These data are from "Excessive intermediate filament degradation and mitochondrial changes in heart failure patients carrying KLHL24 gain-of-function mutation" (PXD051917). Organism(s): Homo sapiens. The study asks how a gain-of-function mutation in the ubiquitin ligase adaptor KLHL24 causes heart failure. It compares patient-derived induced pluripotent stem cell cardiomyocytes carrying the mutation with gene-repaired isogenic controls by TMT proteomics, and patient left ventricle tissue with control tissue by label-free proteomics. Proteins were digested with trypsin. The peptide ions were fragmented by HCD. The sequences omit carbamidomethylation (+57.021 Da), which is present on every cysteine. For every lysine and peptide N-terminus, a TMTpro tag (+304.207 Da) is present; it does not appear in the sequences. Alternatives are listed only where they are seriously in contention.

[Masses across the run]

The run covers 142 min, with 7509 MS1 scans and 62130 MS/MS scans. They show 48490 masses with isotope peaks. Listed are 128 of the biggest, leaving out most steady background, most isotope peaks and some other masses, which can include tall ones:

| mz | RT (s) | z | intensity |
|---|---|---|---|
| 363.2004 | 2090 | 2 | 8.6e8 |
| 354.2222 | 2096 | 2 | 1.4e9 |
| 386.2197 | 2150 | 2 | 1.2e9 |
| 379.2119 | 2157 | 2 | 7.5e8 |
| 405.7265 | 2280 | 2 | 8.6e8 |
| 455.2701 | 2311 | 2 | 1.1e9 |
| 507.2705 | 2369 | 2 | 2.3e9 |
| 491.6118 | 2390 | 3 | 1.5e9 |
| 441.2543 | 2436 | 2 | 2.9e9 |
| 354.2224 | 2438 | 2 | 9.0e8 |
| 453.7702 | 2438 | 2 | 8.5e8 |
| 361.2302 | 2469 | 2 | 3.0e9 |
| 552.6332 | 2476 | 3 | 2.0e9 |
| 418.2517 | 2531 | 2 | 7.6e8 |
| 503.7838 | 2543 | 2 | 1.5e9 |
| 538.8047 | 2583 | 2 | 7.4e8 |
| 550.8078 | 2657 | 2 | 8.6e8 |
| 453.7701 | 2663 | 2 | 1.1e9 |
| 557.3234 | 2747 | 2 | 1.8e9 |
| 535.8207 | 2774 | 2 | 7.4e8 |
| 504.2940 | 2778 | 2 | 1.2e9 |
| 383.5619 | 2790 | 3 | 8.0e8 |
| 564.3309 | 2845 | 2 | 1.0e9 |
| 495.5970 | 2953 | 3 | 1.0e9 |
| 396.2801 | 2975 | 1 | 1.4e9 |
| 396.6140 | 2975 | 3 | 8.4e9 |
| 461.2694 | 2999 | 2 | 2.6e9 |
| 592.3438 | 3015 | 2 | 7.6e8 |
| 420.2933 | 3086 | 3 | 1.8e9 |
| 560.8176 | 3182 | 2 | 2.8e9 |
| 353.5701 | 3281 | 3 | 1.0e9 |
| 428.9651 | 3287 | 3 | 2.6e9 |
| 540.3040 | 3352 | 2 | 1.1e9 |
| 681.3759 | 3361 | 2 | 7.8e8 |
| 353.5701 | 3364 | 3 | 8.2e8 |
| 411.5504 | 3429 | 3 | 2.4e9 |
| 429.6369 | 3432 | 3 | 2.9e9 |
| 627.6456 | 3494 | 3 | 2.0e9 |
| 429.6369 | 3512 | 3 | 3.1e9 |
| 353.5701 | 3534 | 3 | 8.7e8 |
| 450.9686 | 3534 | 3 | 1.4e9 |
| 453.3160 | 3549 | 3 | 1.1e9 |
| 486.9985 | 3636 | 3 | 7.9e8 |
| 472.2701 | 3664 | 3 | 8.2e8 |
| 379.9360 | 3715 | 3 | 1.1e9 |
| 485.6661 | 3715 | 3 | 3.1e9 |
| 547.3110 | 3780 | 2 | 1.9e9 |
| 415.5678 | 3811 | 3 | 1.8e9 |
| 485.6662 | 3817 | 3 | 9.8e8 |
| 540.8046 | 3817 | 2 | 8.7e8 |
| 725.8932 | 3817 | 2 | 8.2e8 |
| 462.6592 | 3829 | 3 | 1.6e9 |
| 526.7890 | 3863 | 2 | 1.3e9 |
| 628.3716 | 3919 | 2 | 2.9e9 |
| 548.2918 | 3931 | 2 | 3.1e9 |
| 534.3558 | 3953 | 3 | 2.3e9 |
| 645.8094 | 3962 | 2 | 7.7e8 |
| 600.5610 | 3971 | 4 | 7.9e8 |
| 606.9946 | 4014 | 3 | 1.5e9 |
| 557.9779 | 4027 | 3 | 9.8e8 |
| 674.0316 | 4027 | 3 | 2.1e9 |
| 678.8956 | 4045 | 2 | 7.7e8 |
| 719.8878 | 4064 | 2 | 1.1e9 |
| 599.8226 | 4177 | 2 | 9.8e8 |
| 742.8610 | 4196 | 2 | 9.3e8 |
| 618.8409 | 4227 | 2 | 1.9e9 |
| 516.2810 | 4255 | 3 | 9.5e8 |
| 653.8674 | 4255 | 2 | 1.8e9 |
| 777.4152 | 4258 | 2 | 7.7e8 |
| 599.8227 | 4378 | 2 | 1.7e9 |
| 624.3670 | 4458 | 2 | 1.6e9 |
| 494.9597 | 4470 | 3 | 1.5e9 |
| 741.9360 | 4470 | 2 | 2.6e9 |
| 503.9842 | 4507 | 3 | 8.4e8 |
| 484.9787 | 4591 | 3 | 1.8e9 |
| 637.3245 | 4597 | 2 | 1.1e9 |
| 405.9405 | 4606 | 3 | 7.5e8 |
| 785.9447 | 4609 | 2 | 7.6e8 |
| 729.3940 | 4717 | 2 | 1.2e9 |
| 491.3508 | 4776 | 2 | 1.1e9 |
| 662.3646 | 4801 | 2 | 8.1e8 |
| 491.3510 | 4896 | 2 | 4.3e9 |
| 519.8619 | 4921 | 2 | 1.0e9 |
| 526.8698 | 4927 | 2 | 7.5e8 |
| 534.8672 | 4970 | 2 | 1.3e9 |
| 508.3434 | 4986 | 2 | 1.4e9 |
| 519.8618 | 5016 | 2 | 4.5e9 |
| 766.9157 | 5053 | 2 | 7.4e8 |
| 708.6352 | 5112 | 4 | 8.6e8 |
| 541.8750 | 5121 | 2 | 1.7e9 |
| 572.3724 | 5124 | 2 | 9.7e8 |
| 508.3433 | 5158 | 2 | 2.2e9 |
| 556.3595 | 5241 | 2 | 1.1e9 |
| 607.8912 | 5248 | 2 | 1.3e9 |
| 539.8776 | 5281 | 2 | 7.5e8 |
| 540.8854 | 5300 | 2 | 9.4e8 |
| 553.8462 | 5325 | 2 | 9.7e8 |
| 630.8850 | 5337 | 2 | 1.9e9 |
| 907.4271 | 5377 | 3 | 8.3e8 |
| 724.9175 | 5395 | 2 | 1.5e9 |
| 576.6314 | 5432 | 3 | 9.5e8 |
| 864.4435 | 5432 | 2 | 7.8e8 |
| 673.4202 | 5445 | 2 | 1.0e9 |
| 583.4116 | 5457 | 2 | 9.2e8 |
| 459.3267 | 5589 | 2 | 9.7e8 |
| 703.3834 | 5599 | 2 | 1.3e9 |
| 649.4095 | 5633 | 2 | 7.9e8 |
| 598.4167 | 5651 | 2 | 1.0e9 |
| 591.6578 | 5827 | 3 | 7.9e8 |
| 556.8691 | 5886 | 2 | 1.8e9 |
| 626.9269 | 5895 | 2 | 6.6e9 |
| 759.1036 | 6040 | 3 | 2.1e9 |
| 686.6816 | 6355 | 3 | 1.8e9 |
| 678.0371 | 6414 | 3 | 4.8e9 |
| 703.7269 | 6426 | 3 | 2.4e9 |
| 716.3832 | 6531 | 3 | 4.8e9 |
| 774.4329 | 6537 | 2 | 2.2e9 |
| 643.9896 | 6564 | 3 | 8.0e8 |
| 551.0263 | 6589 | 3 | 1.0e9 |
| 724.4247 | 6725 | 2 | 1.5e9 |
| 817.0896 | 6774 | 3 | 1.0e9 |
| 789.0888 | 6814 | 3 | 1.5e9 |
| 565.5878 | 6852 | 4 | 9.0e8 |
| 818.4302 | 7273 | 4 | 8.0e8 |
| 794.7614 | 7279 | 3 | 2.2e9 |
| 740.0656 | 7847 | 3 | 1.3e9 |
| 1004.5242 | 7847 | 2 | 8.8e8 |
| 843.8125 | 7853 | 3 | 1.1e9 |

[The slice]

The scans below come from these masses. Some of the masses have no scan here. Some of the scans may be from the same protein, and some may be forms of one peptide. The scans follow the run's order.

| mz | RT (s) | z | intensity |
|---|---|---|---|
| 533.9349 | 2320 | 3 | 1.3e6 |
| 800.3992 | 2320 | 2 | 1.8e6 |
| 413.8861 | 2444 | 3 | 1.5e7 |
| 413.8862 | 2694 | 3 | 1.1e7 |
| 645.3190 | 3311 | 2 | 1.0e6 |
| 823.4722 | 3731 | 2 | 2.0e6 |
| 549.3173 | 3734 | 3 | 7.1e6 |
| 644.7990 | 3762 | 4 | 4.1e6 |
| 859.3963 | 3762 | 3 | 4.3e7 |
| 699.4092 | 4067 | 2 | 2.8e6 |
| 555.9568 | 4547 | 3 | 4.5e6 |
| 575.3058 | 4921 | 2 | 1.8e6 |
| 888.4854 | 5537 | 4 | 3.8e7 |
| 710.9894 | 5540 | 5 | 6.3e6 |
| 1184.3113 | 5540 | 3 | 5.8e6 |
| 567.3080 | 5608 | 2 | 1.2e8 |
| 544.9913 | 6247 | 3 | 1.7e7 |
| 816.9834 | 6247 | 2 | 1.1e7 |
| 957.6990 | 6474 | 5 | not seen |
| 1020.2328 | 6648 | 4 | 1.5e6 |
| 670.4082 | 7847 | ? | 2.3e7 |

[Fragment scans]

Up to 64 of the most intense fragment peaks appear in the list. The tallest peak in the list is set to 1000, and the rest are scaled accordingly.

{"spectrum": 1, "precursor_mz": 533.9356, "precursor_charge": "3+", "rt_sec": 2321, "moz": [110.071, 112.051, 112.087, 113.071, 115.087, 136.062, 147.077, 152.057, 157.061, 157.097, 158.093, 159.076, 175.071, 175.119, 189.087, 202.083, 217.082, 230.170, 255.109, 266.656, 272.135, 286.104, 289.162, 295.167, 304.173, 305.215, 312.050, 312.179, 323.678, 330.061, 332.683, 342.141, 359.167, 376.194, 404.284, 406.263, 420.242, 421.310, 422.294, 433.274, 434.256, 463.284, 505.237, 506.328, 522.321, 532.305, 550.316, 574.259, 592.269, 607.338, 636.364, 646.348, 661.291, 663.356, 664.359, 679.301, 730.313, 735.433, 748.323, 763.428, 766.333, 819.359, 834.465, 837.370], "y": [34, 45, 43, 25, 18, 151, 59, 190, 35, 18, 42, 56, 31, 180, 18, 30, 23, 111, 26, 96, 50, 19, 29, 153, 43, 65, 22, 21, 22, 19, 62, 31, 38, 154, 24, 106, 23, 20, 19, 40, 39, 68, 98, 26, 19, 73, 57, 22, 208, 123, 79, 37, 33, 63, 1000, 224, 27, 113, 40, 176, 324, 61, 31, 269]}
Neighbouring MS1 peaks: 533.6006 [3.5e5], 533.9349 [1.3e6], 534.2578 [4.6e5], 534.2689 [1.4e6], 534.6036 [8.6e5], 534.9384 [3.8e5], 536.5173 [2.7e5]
Peaks accounted for:
ion	m/z
y1 +R	175.119
y2 +N	289.162
y3 +S	376.194
y4 +E	505.237
y5 +S	592.269
y6 +S	679.301
y7 +S	766.333
y8 +A	837.370
b1 +T	406.263
b2 +G	463.284
b3 +S	550.316
b4 +G	607.338
b5 +G	664.359
b6 +V	763.428
b7 +A	834.465
y1-17	158.093
y2-17	272.135
y3-17	359.167
y5-18	574.259
y6-18	661.291
y7-18	748.323
y8-18	819.359
b3-18	532.305
b5-18	646.348
a3	522.321
a5	636.364
a6	735.433
internal SS-28	147.077
internal SS-18	157.061
internal GV	157.097
internal AS	159.076
internal SS	175.071
internal SE-28	189.087
internal SN	202.083
internal SE	217.082
R-17 immonium	112.087
whole tag	305.215
Interpretation: TGSGGVASSSESNR (high, 99%)
Protein: Splicing factor 3A subunit 2 (SF3A2, Q15428)

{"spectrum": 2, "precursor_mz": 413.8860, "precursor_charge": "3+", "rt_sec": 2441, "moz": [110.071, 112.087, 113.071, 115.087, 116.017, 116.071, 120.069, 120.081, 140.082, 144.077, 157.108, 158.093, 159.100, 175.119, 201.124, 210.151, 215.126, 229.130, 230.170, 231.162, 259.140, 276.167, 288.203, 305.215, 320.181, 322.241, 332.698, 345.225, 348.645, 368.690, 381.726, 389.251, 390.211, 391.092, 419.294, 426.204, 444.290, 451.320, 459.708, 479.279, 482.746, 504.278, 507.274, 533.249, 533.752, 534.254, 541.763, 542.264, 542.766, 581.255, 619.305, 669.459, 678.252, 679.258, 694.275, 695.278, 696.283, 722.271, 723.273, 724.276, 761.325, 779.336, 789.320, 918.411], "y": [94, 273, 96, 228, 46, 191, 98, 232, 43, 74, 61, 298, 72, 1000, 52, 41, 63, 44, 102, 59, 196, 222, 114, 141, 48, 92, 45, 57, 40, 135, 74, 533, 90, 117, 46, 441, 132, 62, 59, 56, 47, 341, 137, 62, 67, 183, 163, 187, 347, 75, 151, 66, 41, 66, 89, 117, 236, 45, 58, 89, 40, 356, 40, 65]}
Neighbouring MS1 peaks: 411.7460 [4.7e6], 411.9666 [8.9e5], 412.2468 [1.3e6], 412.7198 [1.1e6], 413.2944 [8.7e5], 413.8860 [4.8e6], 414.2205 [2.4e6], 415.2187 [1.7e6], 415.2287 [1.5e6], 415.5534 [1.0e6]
Peaks accounted for:
ion	m/z
y1 +R	175.119
y2 +T	276.167
y3 +L	389.251
y4 +D	504.278
y5 +D	619.305
y6 +C	779.336
b1(2+) +R	231.162
b3(2+) +CD	368.690
b4(2+) +D	426.204
b5(2+) +L	482.746
y1-18	157.108
y1-17	158.093
y2-17	259.140
y6-18	761.325
internal CDD	391.092
R-17 immonium	112.087
whole tag	305.215
Interpretation: RCDDLTR (high, 99%)
Protein: Probable ATP-dependent RNA helicase DDX17 (DDX17, Q92841)

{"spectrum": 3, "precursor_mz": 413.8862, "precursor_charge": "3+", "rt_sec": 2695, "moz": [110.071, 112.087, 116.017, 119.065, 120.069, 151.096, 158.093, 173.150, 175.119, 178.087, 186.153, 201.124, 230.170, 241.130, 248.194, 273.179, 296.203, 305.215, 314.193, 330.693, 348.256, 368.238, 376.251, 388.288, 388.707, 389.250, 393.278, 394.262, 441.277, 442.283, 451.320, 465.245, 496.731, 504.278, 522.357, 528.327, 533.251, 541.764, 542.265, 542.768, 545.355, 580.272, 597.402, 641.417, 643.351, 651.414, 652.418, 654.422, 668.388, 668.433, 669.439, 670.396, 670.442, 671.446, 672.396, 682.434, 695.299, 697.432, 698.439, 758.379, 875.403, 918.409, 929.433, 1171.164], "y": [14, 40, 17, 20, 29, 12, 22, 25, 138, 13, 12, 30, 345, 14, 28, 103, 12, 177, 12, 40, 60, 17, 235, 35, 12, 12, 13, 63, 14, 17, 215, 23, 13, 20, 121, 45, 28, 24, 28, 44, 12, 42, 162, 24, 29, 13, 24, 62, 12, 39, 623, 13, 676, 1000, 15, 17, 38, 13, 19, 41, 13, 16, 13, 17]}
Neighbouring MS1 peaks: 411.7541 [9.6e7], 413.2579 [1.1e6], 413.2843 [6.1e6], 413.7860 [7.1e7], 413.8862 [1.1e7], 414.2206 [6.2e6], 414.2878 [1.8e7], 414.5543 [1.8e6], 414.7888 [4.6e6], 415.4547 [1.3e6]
Peaks accounted for:
ion	m/z
y1 +R	175.119
y4 +LTR	545.355
y4(2+)	273.179
y5(2+) +D	330.693
b1 +C	465.245
b2 +D	580.272
b3 +D	695.299
y1-17	158.093
y2-17	314.193
y4-17	528.327
y5-17	643.351
y6-17	758.379
R-17 immonium	112.087
whole tag	305.215
Interpretation: CDDLTRR (fairly high, 90%)
Protein: Probable ATP-dependent RNA helicase DDX17 (DDX17, Q92841)

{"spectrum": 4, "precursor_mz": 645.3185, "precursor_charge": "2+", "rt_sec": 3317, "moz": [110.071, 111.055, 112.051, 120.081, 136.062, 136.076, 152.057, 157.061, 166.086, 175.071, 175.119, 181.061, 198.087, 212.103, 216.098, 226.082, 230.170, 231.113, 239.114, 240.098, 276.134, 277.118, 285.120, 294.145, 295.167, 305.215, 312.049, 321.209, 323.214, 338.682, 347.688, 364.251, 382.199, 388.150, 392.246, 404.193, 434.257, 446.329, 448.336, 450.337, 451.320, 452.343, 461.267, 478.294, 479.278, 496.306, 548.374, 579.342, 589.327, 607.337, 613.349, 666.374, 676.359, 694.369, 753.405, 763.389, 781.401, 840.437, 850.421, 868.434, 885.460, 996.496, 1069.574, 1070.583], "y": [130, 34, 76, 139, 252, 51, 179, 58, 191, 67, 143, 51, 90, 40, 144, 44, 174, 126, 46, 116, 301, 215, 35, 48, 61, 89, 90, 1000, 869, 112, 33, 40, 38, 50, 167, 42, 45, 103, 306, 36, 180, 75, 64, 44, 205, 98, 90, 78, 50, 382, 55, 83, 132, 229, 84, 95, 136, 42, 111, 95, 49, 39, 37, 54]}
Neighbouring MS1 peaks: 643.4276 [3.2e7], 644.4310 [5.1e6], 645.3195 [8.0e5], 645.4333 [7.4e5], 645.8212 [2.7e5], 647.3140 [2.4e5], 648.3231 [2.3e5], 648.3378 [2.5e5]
Peaks accounted for:
ion	m/z
y1 +F	166.086
y2 +Q	294.145
b1 +S	392.246
b2 +S	479.278
b3 +Q	607.337
b4 +S	694.369
b5 +S	781.401
b6 +S	868.434
b7 +Q	996.496
y2-18	276.134
y2-17	277.118
y3-18	404.193
b2-18	461.267
b3-18	589.327
b4-18	676.359
b5-18	763.389
b6-18	850.421
a1	364.251
a3	579.342
a4	666.374
a5	753.405
a6	840.437
F immonium	120.081
whole tag	305.215
Interpretation: SSQSSSQQF (high, 99%)
Protein: Probable ATP-dependent RNA helicase DDX17 (DDX17, Q92841)

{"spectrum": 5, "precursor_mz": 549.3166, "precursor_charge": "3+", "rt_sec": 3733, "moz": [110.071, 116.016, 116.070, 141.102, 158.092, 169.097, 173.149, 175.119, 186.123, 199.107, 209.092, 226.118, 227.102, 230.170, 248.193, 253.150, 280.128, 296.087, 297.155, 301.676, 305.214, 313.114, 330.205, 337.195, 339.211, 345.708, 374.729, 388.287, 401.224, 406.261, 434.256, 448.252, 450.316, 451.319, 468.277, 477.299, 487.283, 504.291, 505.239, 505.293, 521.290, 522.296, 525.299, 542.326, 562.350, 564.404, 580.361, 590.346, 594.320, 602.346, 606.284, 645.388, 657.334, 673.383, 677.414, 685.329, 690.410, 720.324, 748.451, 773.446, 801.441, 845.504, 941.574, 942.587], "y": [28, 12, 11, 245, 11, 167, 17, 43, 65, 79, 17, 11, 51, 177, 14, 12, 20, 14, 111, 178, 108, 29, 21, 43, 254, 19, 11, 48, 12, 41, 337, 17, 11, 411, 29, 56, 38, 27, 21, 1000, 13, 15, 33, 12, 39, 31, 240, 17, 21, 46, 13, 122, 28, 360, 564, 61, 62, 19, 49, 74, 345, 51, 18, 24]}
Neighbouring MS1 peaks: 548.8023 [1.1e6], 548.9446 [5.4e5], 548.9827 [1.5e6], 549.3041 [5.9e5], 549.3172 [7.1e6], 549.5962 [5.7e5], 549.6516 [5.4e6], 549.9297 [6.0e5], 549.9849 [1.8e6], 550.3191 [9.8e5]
Peaks accounted for:
ion	m/z
y1 +K	451.319
y2 +E	580.361
y3 +P	677.414
y3(2+)	339.211
y4 +A	748.451
y4(2+)	374.729
y5 +P	845.504
y6(2+) +Q	487.283
b1 +E	434.256
b2 +A	505.293
b3 +P	602.346
b4 +A	673.383
b5 +Q	801.441
y2-18	562.350
y3-18(2+)	330.205
a1	406.261
a2	477.299
a4	645.388
a5	773.446
internal AP-28	141.102
internal AP	169.097
internal PE-28	199.107
internal PE-18	209.092
internal QP	226.118
internal PE	227.102
internal PAQ	297.155
whole tag	305.214
Interpretation: EAPAQPAPEK (high, 99%)
Protein: Splicing factor 3A subunit 2 (SF3A2, Q15428)

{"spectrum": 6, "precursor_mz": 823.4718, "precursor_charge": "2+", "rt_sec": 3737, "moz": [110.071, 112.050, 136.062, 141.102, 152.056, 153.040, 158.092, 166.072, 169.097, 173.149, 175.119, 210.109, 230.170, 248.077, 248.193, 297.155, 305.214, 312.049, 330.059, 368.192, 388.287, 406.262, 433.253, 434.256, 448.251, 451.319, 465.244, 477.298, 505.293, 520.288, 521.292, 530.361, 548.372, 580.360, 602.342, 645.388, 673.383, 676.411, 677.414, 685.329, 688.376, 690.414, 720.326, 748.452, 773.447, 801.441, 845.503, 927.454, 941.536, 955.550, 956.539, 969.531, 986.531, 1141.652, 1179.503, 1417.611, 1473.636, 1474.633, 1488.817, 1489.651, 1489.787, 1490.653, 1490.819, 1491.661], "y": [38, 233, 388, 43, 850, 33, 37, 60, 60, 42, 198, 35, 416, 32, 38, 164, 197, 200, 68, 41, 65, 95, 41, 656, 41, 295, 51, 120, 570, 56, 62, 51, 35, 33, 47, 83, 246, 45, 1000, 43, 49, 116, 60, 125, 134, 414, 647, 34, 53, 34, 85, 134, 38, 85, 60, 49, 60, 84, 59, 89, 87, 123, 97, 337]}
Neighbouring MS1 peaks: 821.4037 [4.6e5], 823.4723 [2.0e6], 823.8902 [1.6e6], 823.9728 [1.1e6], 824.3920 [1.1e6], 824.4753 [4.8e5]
Same neutral mass as scan 5, in a different charge state and at about the same time. Recurring here: scan 5's b3, b4, b5, y1, y2, y3, y4 and y5.
Peaks accounted for:
ion	m/z
y1 +K	451.319
y2 +E	580.360
y3 +P	677.414
y4 +A	748.452
y5 +P	845.503
y8 +PAQ	1141.652
b1 +E	434.256
b2 +A	505.293
b3 +P	602.342
b4 +A	673.383
b5 +Q	801.441
b7 +PA	969.531
y6-18	955.550
y6-17	956.539
a1	406.262
a2	477.298
a4	645.388
a5	773.447
a7	941.536
internal AP-28	141.102
internal AP	169.097
internal PAQ	297.155
internal APAQ	368.192
internal PAQPA	465.244
whole tag	305.214
Interpretation: EAPAQPAPEK (high, 99%)
Protein: Splicing factor 3A subunit 2 (SF3A2, Q15428)

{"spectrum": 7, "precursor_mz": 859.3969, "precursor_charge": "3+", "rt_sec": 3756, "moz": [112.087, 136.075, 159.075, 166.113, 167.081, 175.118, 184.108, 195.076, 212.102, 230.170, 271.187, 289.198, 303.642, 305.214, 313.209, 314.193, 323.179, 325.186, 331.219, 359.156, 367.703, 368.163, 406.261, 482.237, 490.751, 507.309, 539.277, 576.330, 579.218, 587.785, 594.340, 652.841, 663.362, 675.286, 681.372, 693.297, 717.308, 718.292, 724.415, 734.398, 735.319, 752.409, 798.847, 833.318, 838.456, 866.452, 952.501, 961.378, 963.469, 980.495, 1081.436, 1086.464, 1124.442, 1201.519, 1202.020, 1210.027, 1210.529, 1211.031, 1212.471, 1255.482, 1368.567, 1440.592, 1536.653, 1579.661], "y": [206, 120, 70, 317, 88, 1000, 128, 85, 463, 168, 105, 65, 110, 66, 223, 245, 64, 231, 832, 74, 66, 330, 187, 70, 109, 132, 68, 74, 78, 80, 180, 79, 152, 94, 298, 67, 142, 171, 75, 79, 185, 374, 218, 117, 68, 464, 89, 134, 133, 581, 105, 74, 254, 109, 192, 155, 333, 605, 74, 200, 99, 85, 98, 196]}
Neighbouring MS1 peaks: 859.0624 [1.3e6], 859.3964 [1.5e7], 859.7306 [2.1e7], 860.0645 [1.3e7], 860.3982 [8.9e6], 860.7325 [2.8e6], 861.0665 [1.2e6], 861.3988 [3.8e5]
Peaks accounted for:
ion	m/z
y1 +R	175.118
y2 +R	331.219
y2(2+)	166.113
y4(2+) +CD	303.642
y5 +E	735.319
y5(2+)	368.163
y10(2+)	693.297
y12(2+) +PN	798.847
b1 +T	406.261
b2 +T	507.309
b3 +S	594.340
b4 +S	681.372
b5 +A	752.409
b6 +N	866.452
b7 +N	980.495
y2-18	313.209
y2-17	314.193
y5-18	717.308
y5-17	718.292
y5-18(2+)	359.156
y6-17	833.318
y7-17	961.378
y8-17	1124.442
y9-17	1255.482
y10-17	1368.567
y12-17	1579.661
b3-18	576.330
b4-18	663.362
b5-18	734.398
b7-17	963.469
a5	724.415
a6	838.456
a7	952.501
internal SA	159.075
internal NP-28	184.108
internal NP	212.102
internal PNL	325.186
R-17 immonium	112.087
Y immonium	136.075
whole tag	305.214
Interpretation: TTSSANNPNLMYQDECDRR (high, 99%)
Protein: Probable ATP-dependent RNA helicase DDX17 (DDX17, Q92841)

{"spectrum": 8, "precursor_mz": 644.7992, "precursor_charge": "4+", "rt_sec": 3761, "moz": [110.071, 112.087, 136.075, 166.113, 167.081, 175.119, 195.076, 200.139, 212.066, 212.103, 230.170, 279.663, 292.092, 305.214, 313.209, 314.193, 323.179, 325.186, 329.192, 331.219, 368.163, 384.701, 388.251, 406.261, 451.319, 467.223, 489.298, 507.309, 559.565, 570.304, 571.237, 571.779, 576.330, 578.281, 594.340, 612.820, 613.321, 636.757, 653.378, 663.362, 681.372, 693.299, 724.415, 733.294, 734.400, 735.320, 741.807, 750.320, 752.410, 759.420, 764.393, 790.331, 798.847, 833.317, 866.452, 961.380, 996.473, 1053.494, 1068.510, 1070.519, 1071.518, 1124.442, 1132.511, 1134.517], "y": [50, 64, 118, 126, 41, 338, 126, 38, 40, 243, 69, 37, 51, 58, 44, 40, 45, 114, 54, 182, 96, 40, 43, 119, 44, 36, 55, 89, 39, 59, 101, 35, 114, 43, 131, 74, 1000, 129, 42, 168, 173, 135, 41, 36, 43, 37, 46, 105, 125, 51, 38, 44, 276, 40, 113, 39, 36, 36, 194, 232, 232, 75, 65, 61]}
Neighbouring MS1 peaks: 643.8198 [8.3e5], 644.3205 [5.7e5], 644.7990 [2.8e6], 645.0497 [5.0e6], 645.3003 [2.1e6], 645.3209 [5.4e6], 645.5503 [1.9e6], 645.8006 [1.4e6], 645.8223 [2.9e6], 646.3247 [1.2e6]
The same neutral mass as scan 7, in a different charge state and at about the same time. The peaks in common include that scan's b6, y1, y2, y2(2+), y5, y5(2+), y10(2+) and y12(2+).
Peaks accounted for:
ion	m/z
y1 +R	175.119
y2 +R	331.219
y2(2+)	166.113
y5 +ECD	735.320
y5(2+)	368.163
y8(2+) +YQD	571.237
y9(2+) +M	636.757
y10(2+) +L	693.299
y11(2+) +N	750.320
y12(2+) +P	798.847
b1 +T	406.261
b2 +T	507.309
b3 +S	594.340
b4 +S	681.372
b5 +A	752.410
b6 +N	866.452
y2-18	313.209
y2-17	314.193
y6-17	833.317
y7-17	961.380
y8-17	1124.442
y11-17(2+)	741.807
y12-17(2+)	790.331
b2-18	489.298
b3-18	576.330
b4-18	663.362
b5-18	734.400
a4	653.378
a5	724.415
internal NP	212.103
internal PNL	325.186
R-17 immonium	112.087
Y immonium	136.075
whole tag	305.214
Interpretation: TTSSANNPNLMYQDECDRR (high, 99%)
Protein: Probable ATP-dependent RNA helicase DDX17 (DDX17, Q92841)

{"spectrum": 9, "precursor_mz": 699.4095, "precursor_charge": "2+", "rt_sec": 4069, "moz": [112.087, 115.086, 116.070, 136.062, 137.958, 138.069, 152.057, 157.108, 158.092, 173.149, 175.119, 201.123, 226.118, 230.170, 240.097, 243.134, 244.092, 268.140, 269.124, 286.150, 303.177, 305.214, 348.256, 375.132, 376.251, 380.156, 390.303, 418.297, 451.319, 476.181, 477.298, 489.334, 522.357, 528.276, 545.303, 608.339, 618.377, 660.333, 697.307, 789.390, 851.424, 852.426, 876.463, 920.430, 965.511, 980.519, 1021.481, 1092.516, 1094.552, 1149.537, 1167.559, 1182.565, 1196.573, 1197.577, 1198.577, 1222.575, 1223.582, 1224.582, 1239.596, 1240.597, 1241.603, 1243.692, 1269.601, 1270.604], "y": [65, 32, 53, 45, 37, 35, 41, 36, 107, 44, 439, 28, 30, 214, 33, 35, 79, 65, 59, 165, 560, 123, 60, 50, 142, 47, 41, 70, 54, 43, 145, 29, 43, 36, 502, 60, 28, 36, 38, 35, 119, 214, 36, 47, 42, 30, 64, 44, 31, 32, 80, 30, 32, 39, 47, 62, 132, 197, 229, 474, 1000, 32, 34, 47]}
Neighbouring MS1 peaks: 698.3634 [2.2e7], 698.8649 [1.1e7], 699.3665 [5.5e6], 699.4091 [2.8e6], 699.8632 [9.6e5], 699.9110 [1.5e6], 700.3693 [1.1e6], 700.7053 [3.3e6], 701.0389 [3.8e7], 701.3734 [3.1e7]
Peaks accounted for:
ion	m/z
y1 +K	451.319
y2 +A	522.357
y6	980.519
b1 +I	418.297
b2 +A	489.334
b3 +E	618.377
b5 +EE	876.463
a1	390.303
whole tag	305.214
Interpretation: IAEEEAK (fairly high, 90%)
Protein: Ribosomal RNA-processing protein 7 homolog A (RRP7A, Q9Y3A4) (or a close relative)
Probably co-isolated: ATMQDLEQR (2+), giving y1 175.119, y2 303.177, b2 477.298, y4 545.303, b3 608.339, y5 660.333, b5 851.424

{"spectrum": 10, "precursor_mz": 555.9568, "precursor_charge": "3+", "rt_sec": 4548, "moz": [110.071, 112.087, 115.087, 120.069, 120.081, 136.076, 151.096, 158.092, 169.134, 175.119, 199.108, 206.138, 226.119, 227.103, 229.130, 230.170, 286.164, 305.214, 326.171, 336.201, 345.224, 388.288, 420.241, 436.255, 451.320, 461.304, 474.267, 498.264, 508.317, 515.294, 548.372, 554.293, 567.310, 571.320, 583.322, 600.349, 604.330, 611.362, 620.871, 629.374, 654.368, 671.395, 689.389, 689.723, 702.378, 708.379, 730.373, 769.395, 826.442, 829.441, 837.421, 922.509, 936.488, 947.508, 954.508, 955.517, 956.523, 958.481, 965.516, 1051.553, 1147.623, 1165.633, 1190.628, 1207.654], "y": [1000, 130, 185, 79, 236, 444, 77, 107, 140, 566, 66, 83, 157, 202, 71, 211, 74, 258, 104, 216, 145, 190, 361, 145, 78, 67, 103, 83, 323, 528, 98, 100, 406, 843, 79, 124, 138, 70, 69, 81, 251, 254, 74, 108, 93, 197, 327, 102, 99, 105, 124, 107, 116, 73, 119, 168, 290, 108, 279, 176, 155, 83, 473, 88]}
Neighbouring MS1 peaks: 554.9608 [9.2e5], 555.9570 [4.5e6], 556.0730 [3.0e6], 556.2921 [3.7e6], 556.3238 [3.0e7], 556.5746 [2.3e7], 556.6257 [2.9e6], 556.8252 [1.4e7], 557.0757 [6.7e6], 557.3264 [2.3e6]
Peaks accounted for:
ion	m/z
y1 +R	175.119
y3 +VA	345.224
y4 +E	474.267
y5 +P	571.320
y5(2+)	286.164
y6 +H	708.379
y7 +E	837.421
y8 +V	936.488
b1 +N[Deamidated]	420.241
b2 +F	567.310
b3 +Y	730.373
b4 +V	829.441
b5 +E	958.481
y1-17	158.092
y2-17	229.130
y5-17	554.293
a3	702.378
internal PE-28	199.108
internal PE	227.103
internal PEV	326.171
H immonium	110.071
R-17 immonium	112.087
F immonium	120.081
Y immonium	136.076
whole tag	305.214
Interpretation: N[Deamidated]FYVEHPEVAR (high, 99%)
Protein: Probable ATP-dependent RNA helicase DDX17 (DDX17, Q92841)

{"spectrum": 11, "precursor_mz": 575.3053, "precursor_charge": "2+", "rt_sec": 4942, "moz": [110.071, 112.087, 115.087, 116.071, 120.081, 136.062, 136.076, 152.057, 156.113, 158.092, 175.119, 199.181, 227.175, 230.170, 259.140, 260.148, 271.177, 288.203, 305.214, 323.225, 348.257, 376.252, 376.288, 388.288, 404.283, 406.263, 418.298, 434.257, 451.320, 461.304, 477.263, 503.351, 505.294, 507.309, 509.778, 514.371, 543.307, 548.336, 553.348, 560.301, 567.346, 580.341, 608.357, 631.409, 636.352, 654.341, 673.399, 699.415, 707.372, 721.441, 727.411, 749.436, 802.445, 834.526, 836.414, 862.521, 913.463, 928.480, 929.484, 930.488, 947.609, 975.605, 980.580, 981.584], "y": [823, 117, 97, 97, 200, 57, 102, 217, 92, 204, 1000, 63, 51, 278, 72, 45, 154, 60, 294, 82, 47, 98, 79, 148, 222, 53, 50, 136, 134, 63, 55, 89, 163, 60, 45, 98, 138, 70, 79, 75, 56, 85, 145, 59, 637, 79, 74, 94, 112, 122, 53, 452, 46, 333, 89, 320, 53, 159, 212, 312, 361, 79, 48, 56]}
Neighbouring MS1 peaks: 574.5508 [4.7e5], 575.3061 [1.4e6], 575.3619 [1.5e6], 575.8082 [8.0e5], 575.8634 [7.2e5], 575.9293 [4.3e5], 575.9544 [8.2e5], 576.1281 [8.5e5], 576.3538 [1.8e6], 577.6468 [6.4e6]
Peaks accounted for:
ion	m/z
y1 +R	175.119
b1 +A	376.252
b3 +FG	580.341
b4 +F	727.411
y1-17	158.092
y2-17	259.140
a1	348.257
a4	699.415
prec-64(2+)	543.307
R-17 immonium	112.087
F immonium	120.081
whole tag	305.214
Interpretation: AFGFM[Oxidation]TR (fairly high, 95%)
Protein: Pterin-4-alpha-carbinolamine dehydratase (PCBD1, P61457)

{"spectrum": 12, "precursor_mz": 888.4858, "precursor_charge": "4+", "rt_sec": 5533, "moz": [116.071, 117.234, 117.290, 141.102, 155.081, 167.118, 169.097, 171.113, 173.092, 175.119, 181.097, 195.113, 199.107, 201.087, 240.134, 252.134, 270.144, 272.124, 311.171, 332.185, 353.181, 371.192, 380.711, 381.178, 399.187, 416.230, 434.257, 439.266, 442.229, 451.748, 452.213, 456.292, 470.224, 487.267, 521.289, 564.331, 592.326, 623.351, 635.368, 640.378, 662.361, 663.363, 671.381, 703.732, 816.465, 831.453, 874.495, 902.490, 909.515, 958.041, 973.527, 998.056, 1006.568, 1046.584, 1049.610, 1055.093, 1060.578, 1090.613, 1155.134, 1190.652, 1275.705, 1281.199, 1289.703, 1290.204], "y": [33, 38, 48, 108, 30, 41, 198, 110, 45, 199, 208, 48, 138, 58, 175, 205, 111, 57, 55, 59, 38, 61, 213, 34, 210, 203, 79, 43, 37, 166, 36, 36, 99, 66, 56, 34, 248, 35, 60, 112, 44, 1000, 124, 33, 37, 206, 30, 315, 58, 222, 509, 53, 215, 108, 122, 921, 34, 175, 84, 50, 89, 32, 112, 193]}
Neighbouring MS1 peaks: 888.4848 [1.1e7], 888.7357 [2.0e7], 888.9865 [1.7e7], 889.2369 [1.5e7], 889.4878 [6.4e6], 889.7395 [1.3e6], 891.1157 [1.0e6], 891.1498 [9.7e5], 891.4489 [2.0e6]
Peaks accounted for:
ion	m/z
y1 +R	175.119
y4 +PAI	456.292
y6 +PS	640.378
y10	1049.610
y12 +PE	1275.705
y15(2+) +VTR	816.465
y17(2+) +SV	909.515
y18(2+) +P	958.041
y19(2+) +P	1006.568
y19(3+)	671.381
y20(2+) +P	1055.093
y20(3+)	703.732
y21(2+) +A	1090.613
y22(2+) +E	1155.134
y23(2+) +A	1190.652
y25(2+) +PT	1289.703
b1 +E	434.257
b2 +S	521.289
b3 +A	592.326
b4 +A	663.363
b6 +PA	831.453
b7 +A	902.490
b8 +A	973.527
y4-17	439.266
y6-17	623.351
y19-17(2+)	998.056
y20-17(2+)	1046.584
y25-17(2+)	1281.199
a3	564.331
a4	635.368
a7	874.495
internal AP-28	141.102
internal TA-18	155.081
internal PP-28	167.118
internal AP	169.097
internal PT-28	171.113
internal TA	173.092
internal PT-18	181.097
internal PP	195.113
internal PT	199.107
internal AE	201.087
internal AAP	240.134
internal APT-18	252.134
internal APT	270.144
internal AEA	272.124
internal AAPA	311.171
internal PSPA	353.181
internal PTAE	399.187
internal PEPQ	452.213
internal PTAEA	470.224
y25(2+)+i	1290.204
Interpretation: ESAAPAAAPTAEAPPPSVVTRPEPQALPSPAIR (high, 99%)
Protein: Probable ATP-dependent RNA helicase DDX17 (DDX17, Q92841)

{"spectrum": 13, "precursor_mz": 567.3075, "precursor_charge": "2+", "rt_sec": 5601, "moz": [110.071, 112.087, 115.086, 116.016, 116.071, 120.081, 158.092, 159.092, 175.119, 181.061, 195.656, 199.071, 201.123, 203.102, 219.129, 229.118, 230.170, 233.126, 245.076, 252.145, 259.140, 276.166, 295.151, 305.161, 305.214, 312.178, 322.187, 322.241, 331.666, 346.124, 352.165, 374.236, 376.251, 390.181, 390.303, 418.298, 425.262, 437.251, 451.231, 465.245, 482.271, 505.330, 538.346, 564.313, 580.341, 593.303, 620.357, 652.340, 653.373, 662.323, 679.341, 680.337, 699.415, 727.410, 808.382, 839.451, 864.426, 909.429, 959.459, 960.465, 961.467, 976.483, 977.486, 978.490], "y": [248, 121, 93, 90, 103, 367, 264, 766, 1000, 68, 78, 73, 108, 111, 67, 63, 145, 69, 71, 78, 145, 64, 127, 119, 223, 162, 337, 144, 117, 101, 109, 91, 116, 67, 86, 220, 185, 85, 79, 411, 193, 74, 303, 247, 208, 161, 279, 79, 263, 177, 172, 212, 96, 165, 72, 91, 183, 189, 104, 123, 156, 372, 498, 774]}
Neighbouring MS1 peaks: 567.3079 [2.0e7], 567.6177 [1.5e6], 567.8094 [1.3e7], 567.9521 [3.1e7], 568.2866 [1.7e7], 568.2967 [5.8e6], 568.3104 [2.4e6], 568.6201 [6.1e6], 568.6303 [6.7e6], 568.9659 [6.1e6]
Compared with scan 11, this peptide measures about 16.00 Da lighter. The peaks in common include scan 11's b1, b3, b4 and y1.
Peaks accounted for:
ion	m/z
y1 +R	175.119
y2 +T	276.166
b1 +A	376.251
b3 +FG	580.341
b4 +F	727.410
y1-17	158.092
y2-17	259.140
y3-17	390.181
a4	699.415
R-17 immonium	112.087
F immonium	120.081
whole tag	305.214
Interpretation: AFGFMTR (high, 99%)
Protein: Pterin-4-alpha-carbinolamine dehydratase (PCBD1, P61457)
Probably co-isolated: CQSLTEDLEFR (3+), giving y2 322.187, y3 451.231, y4 564.313, b2 593.303, y5 679.341, b3 680.337, y6 808.382, y7 909.429

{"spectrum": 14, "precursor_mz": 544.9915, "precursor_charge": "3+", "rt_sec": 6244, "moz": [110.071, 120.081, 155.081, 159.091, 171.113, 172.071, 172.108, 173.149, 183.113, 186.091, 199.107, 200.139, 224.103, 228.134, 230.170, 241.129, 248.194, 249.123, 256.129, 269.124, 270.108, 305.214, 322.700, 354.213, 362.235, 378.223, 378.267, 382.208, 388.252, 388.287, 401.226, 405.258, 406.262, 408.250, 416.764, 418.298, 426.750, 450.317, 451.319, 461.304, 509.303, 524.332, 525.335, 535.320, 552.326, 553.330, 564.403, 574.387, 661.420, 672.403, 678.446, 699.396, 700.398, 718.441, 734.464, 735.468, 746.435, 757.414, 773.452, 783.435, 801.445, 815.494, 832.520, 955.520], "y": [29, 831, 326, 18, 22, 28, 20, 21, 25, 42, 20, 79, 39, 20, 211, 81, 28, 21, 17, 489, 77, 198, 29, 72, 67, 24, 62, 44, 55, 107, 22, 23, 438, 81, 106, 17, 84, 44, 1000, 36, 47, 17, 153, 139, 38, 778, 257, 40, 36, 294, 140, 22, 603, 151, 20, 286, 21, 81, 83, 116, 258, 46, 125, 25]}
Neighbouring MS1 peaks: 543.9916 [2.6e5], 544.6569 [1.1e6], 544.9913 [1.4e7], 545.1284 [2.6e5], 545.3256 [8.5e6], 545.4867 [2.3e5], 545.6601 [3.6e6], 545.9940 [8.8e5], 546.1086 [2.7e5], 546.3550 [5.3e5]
Peaks accounted for:
ion	m/z
y1 +K	451.319
y2 +L	564.403
y3 +N	678.446
y4 +G	735.468
y5 +P	832.520
y5(2+)	416.764
b1 +T	406.262
b2 +F	553.330
b3 +F	700.398
b4 +T	801.445
b6 +PG	955.520
y3-17	661.420
y4-17	718.441
y5-17	815.494
y5-17(2+)	408.250
b2-18	535.320
b4-18	783.435
a1	378.267
a2	525.335
a3	672.403
a4	773.452
internal PG	155.081
internal TP-28	171.113
internal GN	172.071
internal TP	199.107
internal NL-28	200.139
internal NL	228.134
internal FT	249.123
internal TPG	256.129
internal PGN	269.124
internal PGNL	382.208
F immonium	120.081
whole tag	305.214
Interpretation: TFFTPGNLK (high, 99%)
Protein: Probable ATP-dependent RNA helicase DDX17 (DDX17, Q92841)

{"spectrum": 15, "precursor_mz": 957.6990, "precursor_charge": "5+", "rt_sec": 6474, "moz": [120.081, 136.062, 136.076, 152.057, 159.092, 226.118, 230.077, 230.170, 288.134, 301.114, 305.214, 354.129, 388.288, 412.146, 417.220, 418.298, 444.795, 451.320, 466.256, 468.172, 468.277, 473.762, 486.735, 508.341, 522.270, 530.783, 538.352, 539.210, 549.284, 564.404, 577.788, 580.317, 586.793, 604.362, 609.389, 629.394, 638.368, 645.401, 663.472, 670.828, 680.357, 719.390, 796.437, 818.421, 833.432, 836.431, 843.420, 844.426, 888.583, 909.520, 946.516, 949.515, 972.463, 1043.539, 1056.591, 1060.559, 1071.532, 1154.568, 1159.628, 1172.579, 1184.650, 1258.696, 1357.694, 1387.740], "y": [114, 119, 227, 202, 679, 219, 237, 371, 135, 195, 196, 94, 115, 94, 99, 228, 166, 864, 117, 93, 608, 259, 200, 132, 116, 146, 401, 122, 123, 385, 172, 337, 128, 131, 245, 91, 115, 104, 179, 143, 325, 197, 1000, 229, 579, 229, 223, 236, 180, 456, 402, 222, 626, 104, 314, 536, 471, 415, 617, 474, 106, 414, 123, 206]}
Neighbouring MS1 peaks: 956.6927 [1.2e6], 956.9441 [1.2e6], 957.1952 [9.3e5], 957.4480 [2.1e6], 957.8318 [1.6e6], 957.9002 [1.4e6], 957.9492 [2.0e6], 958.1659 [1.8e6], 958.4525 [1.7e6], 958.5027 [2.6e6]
Peaks accounted for:
ion	m/z
y1 +K	451.320
y2 +L	564.404
y3 +V	663.472
y5 +PQ	888.583
y5(2+)	444.795
y13(2+)	1056.591
b2 +ED	549.284
b5 +VST	836.431
b6 +L	949.515
b5-18	818.421
whole tag	305.214
Interpretation: EDVSTLIGDDLASCKDETDESSKEETEPQVLK (fairly high, 90%)
Protein: tRNA (guanine(6)-N(2))-methyltransferase THUMP3 (THUMPD3, Q9BV44)

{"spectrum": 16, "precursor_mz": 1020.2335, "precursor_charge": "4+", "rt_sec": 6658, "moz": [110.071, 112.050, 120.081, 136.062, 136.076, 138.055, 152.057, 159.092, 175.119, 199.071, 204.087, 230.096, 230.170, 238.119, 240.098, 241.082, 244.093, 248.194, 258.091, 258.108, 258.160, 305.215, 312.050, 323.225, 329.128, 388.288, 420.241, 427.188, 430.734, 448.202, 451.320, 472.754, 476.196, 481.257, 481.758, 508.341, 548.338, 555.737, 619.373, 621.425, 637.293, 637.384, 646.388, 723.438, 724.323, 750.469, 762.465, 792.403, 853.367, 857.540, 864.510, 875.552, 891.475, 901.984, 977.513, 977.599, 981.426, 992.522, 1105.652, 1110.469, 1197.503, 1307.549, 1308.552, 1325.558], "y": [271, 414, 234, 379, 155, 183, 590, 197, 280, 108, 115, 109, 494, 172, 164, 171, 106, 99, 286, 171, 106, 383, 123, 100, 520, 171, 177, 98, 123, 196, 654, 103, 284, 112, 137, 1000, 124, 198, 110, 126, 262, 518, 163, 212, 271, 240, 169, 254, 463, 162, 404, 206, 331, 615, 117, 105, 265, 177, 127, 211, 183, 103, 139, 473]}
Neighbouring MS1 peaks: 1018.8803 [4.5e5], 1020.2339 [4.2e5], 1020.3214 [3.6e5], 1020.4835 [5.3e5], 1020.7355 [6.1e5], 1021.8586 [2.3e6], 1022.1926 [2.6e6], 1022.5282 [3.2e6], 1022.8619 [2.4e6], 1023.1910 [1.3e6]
Peaks accounted for:
ion	m/z
y1 +K	451.320
y2 +G	508.341
y3 +E	637.384
y4 +L	750.469
y5 +N	864.510
y6 +L	977.599
y7 +Q	1105.652
b1 +D	420.241
b3 +GC	637.293
b4 +S	724.323
b5 +E	853.367
b6 +Q	981.426
b7 +E	1110.469
b8 +S	1197.503
b9 +Q	1325.558
y3-18	619.373
b9-18	1307.549
internal PCA	329.128
internal PCAF	476.196
F immonium	120.081
whole tag	305.215
b9-18+i	1308.552
Interpretation: DGCSEQESQPCAFIGIGNSDQEMQQLNLEGK (high, 99%)
Protein: Recombining binding protein suppressor of hairless (RBPJ, Q06330)

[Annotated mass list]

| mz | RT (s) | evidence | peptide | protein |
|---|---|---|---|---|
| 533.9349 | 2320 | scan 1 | TGSGGVASSSESNR | SF3A2 |
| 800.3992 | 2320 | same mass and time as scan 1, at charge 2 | TGSGGVASSSESNR | SF3A2 |
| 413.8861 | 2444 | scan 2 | RCDDLTR | DDX17 |
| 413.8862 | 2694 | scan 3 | CDDLTRR | DDX17 |
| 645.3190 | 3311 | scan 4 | SSQSSSQQF | DDX17 |
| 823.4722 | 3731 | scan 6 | EAPAQPAPEK | SF3A2 |
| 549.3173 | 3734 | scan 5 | EAPAQPAPEK | SF3A2 |
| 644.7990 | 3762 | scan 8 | TTSSANNPNLMYQDECDRR | DDX17 |
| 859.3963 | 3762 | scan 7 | TTSSANNPNLMYQDECDRR | DDX17 |
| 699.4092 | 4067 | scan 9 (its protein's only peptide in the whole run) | IAEEEAK | RRP7A (or a close relative) (rests on one peptide) |
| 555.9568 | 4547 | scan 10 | N[Deamidated]FYVEHPEVAR | DDX17 |
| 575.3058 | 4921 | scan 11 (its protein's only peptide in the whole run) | AFGFM[Oxidation]TR | PCBD1 (rests on one peptide) |
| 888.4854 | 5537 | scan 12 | ESAAPAAAPTAEAPPPSVVTRPEPQALPSPAIR | DDX17 |
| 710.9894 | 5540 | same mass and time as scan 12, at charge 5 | ESAAPAAAPTAEAPPPSVVTRPEPQALPSPAIR | DDX17 |
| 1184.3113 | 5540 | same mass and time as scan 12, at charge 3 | ESAAPAAAPTAEAPPPSVVTRPEPQALPSPAIR | DDX17 |
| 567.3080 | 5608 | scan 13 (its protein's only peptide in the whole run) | AFGFMTR | PCBD1 (rests on one peptide) |
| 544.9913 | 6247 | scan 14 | TFFTPGNLK | DDX17 |
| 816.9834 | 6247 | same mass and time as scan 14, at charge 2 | TFFTPGNLK | DDX17 |
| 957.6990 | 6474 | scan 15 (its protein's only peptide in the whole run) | EDVSTLIGDDLASCKDETDESSKEETEPQVLK | THUMPD3 (rests on one peptide) |
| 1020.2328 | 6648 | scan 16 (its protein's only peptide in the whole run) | DGCSEQESQPCAFIGIGNSDQEMQQLNLEGK | RBPJ (rests on one peptide) |
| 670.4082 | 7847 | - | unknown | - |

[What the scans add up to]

- Scans 1, 5 and 6: 2 peptides of Splicing factor 3A subunit 2 (SF3A2, Q15428). These scans cover residues 11-24 and 92-101 of its 464 residues.
- Scans 2, 3, 4, 7, 8, 10, 12 and 14: 7 peptides of Probable ATP-dependent RNA helicase DDX17 (DDX17, Q92841). These scans cover residues 36-68, 133-143, 430-437, 520-528, 569-587 and 671-679 of its 729 residues.